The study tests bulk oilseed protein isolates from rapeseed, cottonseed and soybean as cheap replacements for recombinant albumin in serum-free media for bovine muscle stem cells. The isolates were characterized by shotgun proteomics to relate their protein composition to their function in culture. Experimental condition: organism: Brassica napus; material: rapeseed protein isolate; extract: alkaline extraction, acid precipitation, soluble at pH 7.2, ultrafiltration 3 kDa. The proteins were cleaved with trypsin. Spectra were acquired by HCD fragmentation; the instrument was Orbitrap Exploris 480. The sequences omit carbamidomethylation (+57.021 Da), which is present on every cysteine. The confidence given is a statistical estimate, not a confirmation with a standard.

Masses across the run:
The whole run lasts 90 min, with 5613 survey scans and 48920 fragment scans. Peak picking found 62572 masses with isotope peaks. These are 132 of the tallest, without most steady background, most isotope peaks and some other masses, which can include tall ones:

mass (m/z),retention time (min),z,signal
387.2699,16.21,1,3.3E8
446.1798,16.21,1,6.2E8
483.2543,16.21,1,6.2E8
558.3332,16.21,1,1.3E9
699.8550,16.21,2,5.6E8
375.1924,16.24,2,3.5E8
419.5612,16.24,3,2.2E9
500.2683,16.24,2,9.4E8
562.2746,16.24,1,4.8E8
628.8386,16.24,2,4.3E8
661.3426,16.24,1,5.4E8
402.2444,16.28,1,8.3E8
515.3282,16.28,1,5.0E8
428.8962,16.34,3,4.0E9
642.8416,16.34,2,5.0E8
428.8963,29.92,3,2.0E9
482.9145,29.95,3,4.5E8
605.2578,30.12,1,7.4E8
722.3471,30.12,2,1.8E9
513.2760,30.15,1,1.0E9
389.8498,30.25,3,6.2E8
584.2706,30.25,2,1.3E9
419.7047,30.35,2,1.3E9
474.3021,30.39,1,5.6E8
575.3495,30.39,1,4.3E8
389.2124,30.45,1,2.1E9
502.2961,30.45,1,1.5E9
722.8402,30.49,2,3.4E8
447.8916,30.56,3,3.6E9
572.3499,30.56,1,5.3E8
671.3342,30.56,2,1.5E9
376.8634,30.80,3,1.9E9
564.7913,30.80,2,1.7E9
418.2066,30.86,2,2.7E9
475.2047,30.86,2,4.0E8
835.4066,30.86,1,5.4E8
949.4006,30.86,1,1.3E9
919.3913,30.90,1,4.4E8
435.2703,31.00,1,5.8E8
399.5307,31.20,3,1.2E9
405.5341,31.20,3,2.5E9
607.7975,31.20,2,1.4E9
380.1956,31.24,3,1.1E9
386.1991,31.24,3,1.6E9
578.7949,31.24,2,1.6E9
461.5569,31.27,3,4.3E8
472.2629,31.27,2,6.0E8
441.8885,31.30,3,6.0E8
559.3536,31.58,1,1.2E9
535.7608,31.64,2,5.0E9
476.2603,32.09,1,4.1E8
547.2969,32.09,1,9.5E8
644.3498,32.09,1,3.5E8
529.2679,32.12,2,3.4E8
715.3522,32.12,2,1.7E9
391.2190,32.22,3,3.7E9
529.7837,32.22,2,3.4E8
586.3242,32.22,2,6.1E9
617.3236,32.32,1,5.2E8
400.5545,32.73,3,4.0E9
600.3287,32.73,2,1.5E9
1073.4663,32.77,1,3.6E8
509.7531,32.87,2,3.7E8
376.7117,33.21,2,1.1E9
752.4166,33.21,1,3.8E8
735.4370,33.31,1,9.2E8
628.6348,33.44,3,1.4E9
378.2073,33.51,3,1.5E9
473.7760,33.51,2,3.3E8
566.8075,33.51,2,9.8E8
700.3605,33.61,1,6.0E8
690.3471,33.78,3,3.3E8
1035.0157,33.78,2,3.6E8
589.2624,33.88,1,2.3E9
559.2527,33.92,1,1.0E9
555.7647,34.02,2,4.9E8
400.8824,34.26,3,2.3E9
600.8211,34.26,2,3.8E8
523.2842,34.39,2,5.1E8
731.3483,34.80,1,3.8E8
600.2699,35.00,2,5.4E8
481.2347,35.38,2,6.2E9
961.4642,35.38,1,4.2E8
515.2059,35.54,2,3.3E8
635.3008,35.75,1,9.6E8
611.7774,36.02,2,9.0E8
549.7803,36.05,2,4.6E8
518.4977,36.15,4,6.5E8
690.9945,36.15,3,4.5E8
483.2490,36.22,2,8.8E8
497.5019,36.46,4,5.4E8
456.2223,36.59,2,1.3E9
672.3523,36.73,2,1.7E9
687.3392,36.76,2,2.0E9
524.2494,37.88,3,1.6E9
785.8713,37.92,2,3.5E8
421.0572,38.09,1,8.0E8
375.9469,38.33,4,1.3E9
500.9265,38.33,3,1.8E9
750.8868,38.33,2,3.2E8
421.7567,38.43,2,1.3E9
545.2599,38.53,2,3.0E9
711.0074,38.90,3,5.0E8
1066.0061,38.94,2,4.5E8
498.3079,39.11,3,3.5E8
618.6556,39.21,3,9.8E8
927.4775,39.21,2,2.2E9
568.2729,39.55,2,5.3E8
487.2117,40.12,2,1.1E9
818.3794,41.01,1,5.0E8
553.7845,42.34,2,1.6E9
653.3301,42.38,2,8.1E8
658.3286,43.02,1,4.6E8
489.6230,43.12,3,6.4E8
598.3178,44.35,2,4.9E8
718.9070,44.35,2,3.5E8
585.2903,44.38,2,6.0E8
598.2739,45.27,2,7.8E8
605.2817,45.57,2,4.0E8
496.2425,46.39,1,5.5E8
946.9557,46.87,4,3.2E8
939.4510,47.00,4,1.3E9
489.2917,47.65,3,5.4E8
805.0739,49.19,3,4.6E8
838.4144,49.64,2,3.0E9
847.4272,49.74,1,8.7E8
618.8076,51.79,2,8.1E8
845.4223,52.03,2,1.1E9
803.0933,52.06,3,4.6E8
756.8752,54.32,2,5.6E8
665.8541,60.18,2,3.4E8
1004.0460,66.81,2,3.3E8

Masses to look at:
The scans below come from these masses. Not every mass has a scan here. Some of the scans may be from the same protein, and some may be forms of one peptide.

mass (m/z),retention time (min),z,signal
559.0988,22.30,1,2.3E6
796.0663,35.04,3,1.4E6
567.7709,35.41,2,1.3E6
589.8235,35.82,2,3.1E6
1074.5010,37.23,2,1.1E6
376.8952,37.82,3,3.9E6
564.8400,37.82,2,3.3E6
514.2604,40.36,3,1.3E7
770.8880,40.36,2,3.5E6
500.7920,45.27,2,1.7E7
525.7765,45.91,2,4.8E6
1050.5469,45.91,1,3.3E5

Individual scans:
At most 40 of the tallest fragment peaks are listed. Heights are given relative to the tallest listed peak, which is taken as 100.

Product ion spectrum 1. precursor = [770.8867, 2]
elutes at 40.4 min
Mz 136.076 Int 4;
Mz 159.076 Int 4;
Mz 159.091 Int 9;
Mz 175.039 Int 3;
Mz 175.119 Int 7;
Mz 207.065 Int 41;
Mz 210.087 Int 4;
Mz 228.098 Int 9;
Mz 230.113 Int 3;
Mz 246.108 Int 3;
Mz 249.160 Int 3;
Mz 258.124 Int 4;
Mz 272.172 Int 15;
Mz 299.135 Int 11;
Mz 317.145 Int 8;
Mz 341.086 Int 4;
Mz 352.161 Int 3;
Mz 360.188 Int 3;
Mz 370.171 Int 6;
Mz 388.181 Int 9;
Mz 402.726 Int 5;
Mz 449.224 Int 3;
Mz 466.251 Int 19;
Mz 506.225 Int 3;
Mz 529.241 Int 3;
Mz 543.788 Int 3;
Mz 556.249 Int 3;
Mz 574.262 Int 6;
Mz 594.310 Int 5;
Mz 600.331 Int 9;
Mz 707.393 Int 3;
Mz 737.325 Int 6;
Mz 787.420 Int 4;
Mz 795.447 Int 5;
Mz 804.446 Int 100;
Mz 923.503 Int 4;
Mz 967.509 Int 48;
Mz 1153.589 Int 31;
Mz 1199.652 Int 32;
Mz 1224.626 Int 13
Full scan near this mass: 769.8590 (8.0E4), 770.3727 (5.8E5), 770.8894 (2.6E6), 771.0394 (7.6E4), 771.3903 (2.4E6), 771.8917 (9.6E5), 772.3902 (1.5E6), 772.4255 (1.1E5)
Match: ASSAAWYPIQPGHR
Confidence in the match: 99%
Ion assignments: 136.076 (imm Y) | 159.076 (b2+) | 159.091 (imm W) | 175.119 (y1+) | 228.098 (b3-H2O+) | 230.113 (internal SAA) | 246.108 (b3+) | 258.124 (internal AW) | 299.135 (b4-H2O+) | 317.145 (b4+) | 360.188 (a5+) | 370.171 (b5-H2O+) | 388.181 (b5+) | 402.726 (y7++) | 449.224 (y4-NH3+) | 466.251 (y4+) | 556.249 (b6-H2O+) | 574.262 (b6+) | 594.310 (y5+) | 707.393 (y6+) | 737.325 (b7+) | 787.420 (y7-NH3+) | 804.446 (y7+) | 967.509 (y8+) | 1153.589 (y9+) | 1224.626 (y10+)

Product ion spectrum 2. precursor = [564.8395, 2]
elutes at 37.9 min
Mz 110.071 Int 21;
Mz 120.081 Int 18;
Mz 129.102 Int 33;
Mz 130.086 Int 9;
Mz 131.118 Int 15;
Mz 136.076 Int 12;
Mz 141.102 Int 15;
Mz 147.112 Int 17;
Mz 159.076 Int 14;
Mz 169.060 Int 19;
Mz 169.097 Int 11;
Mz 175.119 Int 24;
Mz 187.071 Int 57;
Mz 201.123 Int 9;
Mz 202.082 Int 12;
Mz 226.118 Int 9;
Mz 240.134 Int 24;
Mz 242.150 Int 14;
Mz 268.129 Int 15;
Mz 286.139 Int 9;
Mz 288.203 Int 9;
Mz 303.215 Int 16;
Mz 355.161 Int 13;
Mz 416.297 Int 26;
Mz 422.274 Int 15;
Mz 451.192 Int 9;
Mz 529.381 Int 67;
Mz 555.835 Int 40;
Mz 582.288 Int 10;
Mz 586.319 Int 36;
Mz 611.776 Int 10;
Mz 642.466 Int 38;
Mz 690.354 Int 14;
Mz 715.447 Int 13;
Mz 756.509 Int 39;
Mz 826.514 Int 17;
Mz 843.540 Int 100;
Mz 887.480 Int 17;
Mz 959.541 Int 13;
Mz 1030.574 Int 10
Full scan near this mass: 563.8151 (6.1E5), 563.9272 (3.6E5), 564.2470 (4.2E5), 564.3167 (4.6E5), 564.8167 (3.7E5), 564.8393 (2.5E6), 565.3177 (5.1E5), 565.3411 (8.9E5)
Match: EGVSNIILRK
Confidence in the match: 99%
Ion assignments: 129.102 (y1-H2O+) | 130.086 (y1-NH3+) | 147.112 (y1+) | 159.076 (a2+) | 169.060 (b2-H2O+) | 187.071 (b2+) | 202.082 (internal SN) | 268.129 (b3-H2O+) | 286.139 (b3+) | 303.215 (y2+) | 355.161 (b4-H2O+) | 416.297 (y3+) | 422.274 (y7++) | 529.381 (y4+) | 555.835 (p-H2O++) | 582.288 (b6-H2O+) | 642.466 (y5+) | 756.509 (y6+) | 826.514 (y7-NH3+) | 843.540 (y7+)

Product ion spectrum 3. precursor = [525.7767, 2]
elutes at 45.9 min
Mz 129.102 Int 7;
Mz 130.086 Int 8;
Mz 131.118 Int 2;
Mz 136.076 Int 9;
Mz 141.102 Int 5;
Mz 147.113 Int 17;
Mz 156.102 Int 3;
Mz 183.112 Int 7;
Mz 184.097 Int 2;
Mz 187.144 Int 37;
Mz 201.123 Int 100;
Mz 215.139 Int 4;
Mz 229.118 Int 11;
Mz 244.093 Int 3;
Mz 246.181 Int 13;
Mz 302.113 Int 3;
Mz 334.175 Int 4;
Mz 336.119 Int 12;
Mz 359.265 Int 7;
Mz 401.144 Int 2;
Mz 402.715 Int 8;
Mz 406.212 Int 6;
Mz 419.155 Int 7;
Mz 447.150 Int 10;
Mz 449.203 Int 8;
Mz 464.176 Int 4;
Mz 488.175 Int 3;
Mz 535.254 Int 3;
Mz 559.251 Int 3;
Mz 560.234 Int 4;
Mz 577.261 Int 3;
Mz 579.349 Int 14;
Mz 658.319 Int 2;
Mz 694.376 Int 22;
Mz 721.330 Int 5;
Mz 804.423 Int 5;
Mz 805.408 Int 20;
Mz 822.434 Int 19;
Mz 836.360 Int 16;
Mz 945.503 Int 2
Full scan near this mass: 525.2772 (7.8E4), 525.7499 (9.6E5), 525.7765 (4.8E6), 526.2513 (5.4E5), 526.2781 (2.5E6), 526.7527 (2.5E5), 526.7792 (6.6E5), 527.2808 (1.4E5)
Match: DLQDGYLVK
Confidence in the match: 99%
Ion assignments: 129.102 (y1-H2O+) | 130.086 (y1-NH3+) | 136.076 (imm Y) | 147.113 (y1+) | 201.123 (a2+) | 229.118 (b2+) | 244.093 (internal QD) | 246.181 (y2+) | 334.175 (internal GYL) | 336.119 (internal DGY) | 359.265 (y3+) | 402.715 (y7-H2O++) | 449.203 (internal DGYL) | 464.176 (internal QDGY) | 579.349 (y5+) | 694.376 (y6+) | 804.423 (y7-H2O+) | 805.408 (y7-NH3+) | 822.434 (y7+)
Looks chimeric with: TIDWEGMAK/2 at m/z 525.75, with 215.139 (b2+) | 406.212 (y4+) | 535.254 (y5+) | 721.330 (y6+) | 836.360 (y7+)

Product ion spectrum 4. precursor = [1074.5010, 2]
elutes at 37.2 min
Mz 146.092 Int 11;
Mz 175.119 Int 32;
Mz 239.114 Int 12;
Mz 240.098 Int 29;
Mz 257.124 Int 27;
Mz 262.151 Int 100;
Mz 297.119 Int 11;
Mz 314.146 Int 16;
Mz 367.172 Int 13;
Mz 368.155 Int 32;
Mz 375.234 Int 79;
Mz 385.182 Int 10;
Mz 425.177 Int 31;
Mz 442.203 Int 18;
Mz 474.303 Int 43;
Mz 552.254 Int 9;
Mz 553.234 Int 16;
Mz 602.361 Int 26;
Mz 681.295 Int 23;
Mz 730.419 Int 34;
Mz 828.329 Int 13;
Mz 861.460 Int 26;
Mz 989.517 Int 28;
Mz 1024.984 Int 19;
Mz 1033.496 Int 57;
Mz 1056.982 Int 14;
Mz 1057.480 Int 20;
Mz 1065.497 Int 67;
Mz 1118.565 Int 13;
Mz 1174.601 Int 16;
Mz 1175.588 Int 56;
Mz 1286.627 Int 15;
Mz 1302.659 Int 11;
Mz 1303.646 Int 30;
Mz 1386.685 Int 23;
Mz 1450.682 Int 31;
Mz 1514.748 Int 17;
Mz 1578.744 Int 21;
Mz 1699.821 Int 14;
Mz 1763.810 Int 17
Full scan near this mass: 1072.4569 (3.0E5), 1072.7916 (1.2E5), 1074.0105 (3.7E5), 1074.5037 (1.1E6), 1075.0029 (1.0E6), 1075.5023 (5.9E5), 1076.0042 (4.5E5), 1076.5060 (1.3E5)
Match: QQQGQQM(ox)QGQ(deam)QMQQVISR
Confidence in the match: 95%
Ion assignments: 175.119 (y1+) | 239.114 (b2-H2O+) | 240.098 (b2-NH3+) | 257.124 (b2+) | 262.151 (y2+) | 314.146 (internal QQG) | 367.172 (b3-H2O+) | 368.155 (b3-NH3+) | 375.234 (y3+) | 385.182 (b3+) | 425.177 (b4-NH3+) | 442.203 (b4+) | 474.303 (y4+) | 552.254 (b5-H2O+) | 553.234 (b5-NH3+) | 602.361 (y5+) | 681.295 (b6-NH3+) | 730.419 (y6+) | 828.329 (b7-NH3+) | 861.460 (y7+) | 989.517 (y8+) | 1065.497 (p-H2O++) | 1118.565 (y9+) | 1175.588 (y10+) | 1303.646 (y11+) | 1386.685 (y12-CH4SO+) | 1450.682 (y12+) | 1578.744 (y13+) | 1699.821 (y15-CH4SO+) | 1763.810 (y15+)

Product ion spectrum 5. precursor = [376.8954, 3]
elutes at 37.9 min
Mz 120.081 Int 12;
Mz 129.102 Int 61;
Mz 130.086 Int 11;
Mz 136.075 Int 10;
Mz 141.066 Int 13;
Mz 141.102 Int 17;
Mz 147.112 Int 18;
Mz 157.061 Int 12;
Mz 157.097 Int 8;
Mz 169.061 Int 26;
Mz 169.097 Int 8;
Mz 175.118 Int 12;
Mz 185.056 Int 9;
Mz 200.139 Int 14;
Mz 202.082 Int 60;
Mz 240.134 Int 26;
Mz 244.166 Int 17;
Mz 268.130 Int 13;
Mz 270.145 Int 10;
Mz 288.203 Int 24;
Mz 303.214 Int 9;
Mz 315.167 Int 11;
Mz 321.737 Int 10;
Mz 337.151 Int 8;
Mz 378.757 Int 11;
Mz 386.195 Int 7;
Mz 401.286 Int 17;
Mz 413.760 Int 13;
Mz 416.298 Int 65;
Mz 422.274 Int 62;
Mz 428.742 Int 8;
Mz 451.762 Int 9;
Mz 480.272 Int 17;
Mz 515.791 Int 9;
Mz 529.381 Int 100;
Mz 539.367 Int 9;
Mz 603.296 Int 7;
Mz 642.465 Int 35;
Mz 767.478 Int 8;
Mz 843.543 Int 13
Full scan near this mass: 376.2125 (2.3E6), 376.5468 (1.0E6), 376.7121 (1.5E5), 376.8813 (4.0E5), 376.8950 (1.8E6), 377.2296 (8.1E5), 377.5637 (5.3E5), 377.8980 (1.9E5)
The same neutral mass as scan 2, in a different charge state and at about the same time. Recurring here: scan 2's y1+, y2+, y3+, y4+, y5+, y7+ and y7++.
Match: EGVSNIILRK
Confidence in the match: 99%
Ion assignments: 129.102 (y1-H2O+) | 130.086 (y1-NH3+) | 147.112 (y1+) | 157.097 (internal GV) | 169.061 (b2-H2O+) | 200.139 (y3-NH3++) | 202.082 (internal SN) | 268.130 (b3-H2O+) | 303.214 (y2+) | 315.167 (internal SNI) | 321.737 (y5++) | 378.757 (y6++) | 413.760 (y7-NH3++) | 416.298 (y3+) | 422.274 (y7++) | 529.381 (y4+) | 642.465 (y5+) | 843.543 (y7+)

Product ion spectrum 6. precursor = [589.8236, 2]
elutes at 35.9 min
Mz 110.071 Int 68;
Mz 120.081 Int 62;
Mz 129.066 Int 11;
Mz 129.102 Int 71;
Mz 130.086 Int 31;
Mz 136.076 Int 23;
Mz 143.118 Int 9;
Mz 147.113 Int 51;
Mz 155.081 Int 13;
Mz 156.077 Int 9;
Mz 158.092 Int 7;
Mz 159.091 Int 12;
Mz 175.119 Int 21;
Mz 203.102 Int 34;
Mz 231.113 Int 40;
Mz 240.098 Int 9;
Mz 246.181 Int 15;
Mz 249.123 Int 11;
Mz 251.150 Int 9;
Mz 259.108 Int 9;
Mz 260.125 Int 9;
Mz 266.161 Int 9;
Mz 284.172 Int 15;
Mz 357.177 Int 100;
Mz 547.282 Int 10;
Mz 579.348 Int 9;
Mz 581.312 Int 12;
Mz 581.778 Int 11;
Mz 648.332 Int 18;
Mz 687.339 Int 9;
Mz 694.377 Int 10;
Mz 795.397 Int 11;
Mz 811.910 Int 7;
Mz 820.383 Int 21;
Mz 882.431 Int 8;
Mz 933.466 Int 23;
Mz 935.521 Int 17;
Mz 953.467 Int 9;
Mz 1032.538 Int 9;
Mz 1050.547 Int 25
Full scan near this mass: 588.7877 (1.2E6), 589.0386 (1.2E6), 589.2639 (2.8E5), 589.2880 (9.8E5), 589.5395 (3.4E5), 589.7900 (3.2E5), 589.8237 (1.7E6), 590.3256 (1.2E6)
Compared with scan 3, this peptide measures about 128.09 Da heavier. Shared peaks include that scan's y1+, y2+, y5+ and y6+.
Match: KDLQDGYLVK
Confidence in the match: 99%
Ion assignments: 129.102 (y1-H2O+) | 130.086 (y1-NH3+) | 136.076 (imm Y) | 147.113 (y1+) | 246.181 (y2+) | 357.177 (internal DLQ) | 579.348 (y5+) | 581.312 (p-NH3++) | 694.377 (y6+) | 820.383 (b7+) | 933.466 (b8+) | 935.521 (y8+) | 1032.538 (b9+) | 1050.547 (y9+)

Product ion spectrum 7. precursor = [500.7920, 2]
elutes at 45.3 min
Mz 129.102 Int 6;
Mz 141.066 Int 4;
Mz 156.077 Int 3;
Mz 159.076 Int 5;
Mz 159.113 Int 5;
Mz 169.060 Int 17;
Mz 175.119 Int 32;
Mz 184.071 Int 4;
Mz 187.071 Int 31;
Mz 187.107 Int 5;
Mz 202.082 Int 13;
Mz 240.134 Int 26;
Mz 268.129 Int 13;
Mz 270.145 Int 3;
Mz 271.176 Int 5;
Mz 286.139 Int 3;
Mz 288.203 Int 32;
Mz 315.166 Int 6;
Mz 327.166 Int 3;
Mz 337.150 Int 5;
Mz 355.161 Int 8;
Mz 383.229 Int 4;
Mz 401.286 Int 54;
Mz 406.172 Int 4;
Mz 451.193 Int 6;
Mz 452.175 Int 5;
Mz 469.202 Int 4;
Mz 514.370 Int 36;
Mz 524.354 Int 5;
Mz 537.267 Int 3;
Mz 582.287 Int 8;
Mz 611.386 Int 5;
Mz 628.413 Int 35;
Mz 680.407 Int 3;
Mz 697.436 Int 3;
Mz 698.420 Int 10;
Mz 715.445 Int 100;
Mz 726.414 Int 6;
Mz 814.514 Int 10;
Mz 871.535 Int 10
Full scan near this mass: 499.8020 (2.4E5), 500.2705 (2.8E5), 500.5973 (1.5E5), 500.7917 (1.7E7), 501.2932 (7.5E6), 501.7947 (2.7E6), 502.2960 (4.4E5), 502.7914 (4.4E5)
Against scan 5, the neutral mass is about 128.09 Da lighter. Shifted by that mass: that scan's y2+ to 175.119 (y1+ here), y3+ to 288.203 (y2+ here), y4+ to 401.286 (y3+ here), y5+ to 514.370 (y4+ here), y7+ to 715.445 (y6+ here).
Match: EGVSNIILR
Confidence in the match: 99%
Ion assignments: 159.076 (a2+) | 159.113 (internal VS-CO) | 169.060 (b2-H2O+) | 175.119 (y1+) | 184.071 (internal SN-H2O) | 187.071 (b2+) | 187.107 (internal VS) | 202.082 (internal SN) | 268.129 (b3-H2O+) | 271.176 (y2-NH3+) | 286.139 (b3+) | 288.203 (y2+) | 315.166 (internal SNI) | 355.161 (b4-H2O+) | 401.286 (y3+) | 469.202 (b5-H2O+) | 514.370 (y4+) | 582.287 (b6-H2O+) | 611.386 (y5-NH3+) | 628.413 (y5+) | 697.436 (y6-H2O+) | 698.420 (y6-NH3+) | 715.445 (y6+) | 814.514 (y7+) | 871.535 (y8+)

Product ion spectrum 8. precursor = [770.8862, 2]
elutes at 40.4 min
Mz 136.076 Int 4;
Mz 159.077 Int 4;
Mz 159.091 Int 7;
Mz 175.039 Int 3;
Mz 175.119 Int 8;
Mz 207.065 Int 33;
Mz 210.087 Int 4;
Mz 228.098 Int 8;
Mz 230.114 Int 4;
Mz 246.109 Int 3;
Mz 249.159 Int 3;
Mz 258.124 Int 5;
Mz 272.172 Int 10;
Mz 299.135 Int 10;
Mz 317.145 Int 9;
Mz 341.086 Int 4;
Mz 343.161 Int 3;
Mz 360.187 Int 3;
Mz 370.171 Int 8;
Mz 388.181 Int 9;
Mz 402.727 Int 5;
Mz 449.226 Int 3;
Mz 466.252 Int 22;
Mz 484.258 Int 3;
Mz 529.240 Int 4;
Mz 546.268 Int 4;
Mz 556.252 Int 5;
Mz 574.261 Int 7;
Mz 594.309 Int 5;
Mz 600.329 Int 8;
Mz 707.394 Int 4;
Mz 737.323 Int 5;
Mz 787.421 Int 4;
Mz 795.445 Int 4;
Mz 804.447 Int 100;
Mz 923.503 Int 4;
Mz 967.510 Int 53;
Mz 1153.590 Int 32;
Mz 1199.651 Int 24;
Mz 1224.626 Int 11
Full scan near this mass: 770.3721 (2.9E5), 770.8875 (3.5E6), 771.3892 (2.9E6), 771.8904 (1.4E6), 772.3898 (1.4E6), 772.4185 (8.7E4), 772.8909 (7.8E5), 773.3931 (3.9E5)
Same precursor as scan 1 and at about the same time. Shared peaks include that scan's y4+, y5+, y6+, y7+, y7++, y8+, y9+ and y10+.
Match: ASSAAWYPIQPGHR
Confidence in the match: 99%
Ion assignments: 136.076 (imm Y) | 159.077 (b2+) | 159.091 (imm W) | 175.119 (y1+) | 228.098 (b3-H2O+) | 230.114 (internal SAA) | 246.109 (b3+) | 258.124 (internal AW) | 299.135 (b4-H2O+) | 317.145 (b4+) | 360.187 (a5+) | 370.171 (b5-H2O+) | 388.181 (b5+) | 402.727 (y7++) | 449.226 (y4-NH3+) | 466.252 (y4+) | 484.258 (y8++) | 546.268 (a6+) | 556.252 (b6-H2O+) | 574.261 (b6+) | 594.309 (y5+) | 707.394 (y6+) | 737.323 (b7+) | 787.421 (y7-NH3+) | 804.447 (y7+) | 967.510 (y8+) | 1153.590 (y9+) | 1224.626 (y10+)

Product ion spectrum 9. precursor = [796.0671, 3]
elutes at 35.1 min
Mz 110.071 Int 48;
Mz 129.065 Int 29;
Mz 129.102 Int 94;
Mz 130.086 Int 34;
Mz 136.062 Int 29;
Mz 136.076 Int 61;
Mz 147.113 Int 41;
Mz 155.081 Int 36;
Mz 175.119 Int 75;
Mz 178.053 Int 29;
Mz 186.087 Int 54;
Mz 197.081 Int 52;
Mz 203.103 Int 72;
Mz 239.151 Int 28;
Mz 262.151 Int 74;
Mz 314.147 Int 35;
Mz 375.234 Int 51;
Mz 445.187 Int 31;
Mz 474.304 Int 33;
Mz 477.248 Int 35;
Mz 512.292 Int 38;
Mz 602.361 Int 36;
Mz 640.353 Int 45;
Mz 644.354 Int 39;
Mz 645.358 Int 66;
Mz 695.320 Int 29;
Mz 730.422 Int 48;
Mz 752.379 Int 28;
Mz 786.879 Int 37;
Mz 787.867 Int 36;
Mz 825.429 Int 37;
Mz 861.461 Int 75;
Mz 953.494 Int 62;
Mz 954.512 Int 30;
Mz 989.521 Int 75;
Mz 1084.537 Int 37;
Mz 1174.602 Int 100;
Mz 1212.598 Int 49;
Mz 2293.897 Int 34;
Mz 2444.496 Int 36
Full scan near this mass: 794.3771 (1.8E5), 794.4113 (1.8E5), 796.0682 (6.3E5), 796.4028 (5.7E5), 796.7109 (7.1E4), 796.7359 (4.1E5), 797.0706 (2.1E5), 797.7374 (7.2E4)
Compared with scan 4, this peptide measures about 238.19 Da heavier. Shared peaks include that scan's y1+, y2+, y3+, y4+, y5+, y6+, y7+ and y8+.
Match: VRQQQGQQMQGQQMQQVISR
Confidence in the match: 99%
Ion assignments: 175.119 (y1+) | 186.087 (internal QG) | 239.151 (b2-NH3+) | 262.151 (y2+) | 314.147 (internal QQG) | 375.234 (y3+) | 445.187 (internal GQQM) | 474.304 (y4+) | 477.248 (b8++) | 512.292 (b4+) | 602.361 (y5+) | 640.353 (b5+) | 730.422 (y6+) | 825.429 (b7+) | 861.461 (y7+) | 953.494 (b8+) | 989.521 (y8+) | 1084.537 (b9+) | 1174.602 (y10+) | 1212.598 (b10+)

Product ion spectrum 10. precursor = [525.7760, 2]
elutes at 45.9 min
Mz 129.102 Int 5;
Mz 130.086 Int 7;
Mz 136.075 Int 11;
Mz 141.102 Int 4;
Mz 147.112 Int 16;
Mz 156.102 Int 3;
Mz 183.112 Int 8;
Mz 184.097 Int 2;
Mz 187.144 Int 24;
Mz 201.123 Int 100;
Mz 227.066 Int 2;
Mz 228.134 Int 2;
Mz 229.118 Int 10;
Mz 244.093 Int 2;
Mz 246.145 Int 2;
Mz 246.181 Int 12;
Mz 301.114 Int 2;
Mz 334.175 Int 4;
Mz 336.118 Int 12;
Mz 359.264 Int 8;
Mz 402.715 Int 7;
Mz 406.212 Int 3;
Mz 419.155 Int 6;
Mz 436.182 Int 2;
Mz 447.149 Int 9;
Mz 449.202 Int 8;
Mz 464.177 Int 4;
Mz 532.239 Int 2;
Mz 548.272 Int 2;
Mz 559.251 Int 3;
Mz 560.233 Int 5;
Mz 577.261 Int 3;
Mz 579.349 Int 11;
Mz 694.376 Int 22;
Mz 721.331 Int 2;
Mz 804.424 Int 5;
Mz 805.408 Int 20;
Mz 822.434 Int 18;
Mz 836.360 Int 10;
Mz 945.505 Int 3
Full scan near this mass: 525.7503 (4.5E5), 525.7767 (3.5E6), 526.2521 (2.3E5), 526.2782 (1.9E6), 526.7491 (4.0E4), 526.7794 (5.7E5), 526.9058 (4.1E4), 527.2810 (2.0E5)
Same precursor as scan 3 and at about the same time. Recurring here: scan 3's b2+, y1+, y2+, y3+, y5+, y6+ and y7+.
Match: DLQDGYLVK
Confidence in the match: 99%
Ion assignments: 129.102 (y1-H2O+) | 130.086 (y1-NH3+) | 136.075 (imm Y) | 147.112 (y1+) | 201.123 (a2+) | 229.118 (b2+) | 244.093 (internal QD) | 246.181 (y2+) | 301.114 (internal QDG) | 334.175 (internal GYL) | 336.118 (internal DGY) | 359.264 (y3+) | 402.715 (y7-H2O++) | 449.202 (internal DGYL) | 464.177 (internal QDGY) | 579.349 (y5+) | 694.376 (y6+) | 804.424 (y7-H2O+) | 805.408 (y7-NH3+) | 822.434 (y7+)

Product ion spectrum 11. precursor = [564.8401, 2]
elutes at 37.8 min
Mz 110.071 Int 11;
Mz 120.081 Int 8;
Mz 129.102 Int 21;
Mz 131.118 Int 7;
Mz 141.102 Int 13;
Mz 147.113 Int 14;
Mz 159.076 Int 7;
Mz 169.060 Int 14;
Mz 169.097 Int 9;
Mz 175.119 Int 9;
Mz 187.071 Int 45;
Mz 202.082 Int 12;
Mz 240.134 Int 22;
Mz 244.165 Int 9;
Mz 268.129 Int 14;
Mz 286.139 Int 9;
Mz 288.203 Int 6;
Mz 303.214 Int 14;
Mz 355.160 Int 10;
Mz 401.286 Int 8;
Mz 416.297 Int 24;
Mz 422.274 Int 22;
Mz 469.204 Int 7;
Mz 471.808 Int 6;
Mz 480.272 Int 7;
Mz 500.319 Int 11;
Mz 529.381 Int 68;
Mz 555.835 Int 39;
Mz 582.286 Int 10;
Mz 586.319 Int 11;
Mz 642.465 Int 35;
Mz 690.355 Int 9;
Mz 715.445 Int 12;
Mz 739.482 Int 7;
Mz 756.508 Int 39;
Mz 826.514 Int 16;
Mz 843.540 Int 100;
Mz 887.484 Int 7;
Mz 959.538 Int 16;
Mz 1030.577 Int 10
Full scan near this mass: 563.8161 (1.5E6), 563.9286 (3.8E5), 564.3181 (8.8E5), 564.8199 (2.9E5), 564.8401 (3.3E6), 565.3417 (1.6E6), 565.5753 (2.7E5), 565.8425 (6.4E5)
The same precursor as scan 2 and at about the same time. The peaks in common include that scan's y1+, y2+, y3+, y4+, y5+, y6+, y7+ and y7++.
Match: EGVSNIILRK
Confidence in the match: 99%
Ion assignments: 129.102 (y1-H2O+) | 147.113 (y1+) | 159.076 (a2+) | 169.060 (b2-H2O+) | 187.071 (b2+) | 202.082 (internal SN) | 268.129 (b3-H2O+) | 286.139 (b3+) | 303.214 (y2+) | 355.160 (b4-H2O+) | 416.297 (y3+) | 422.274 (y7++) | 469.204 (b5-H2O+) | 471.808 (y8++) | 500.319 (y9++) | 529.381 (y4+) | 555.835 (p-H2O++) | 582.286 (b6-H2O+) | 642.465 (y5+) | 739.482 (y6-NH3+) | 756.508 (y6+) | 826.514 (y7-NH3+) | 843.540 (y7+)

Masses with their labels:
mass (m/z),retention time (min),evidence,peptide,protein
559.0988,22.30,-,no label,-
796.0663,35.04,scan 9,VRQQQGQQMQGQQMQQVISR,Napin embryo-specific (P09893)
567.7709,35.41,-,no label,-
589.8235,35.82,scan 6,KDLQDGYLVK,MATH domain-containing protein (A0ABQ8BWT5)
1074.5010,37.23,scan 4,QQQGQQM(ox)QGQ(deam)QMQQVISR,Napin embryo-specific (P09893)
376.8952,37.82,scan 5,EGVSNIILRK,MATH domain-containing protein (A0ABQ8BWT5)
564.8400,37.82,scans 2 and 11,EGVSNIILRK,MATH domain-containing protein (A0ABQ8BWT5)
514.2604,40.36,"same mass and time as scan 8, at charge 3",ASSAAWYPIQPGHR,MATH domain-containing protein (A0ABQ8BWT5)
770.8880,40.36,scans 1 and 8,ASSAAWYPIQPGHR,MATH domain-containing protein (A0ABQ8BWT5)
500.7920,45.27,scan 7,EGVSNIILR,MATH domain-containing protein (A0ABQ8BWT5)
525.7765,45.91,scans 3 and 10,DLQDGYLVK,MATH domain-containing protein (A0ABQ8BWT5)
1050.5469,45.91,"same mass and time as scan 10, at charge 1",DLQDGYLVK,MATH domain-containing protein (A0ABQ8BWT5)

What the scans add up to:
- Scans 1, 2, 3, 5, 6, 7, 8, 10 and 11: 5 peptides of MATH domain-containing protein (HID58_031967, A0ABQ8BWT5). These scans cover residues 618-650 of its 673 residues.
- Scans 4 and 9: 2 peptides of Napin embryo-specific (P09893). These scans cover residues 135-154 of its 186 residues.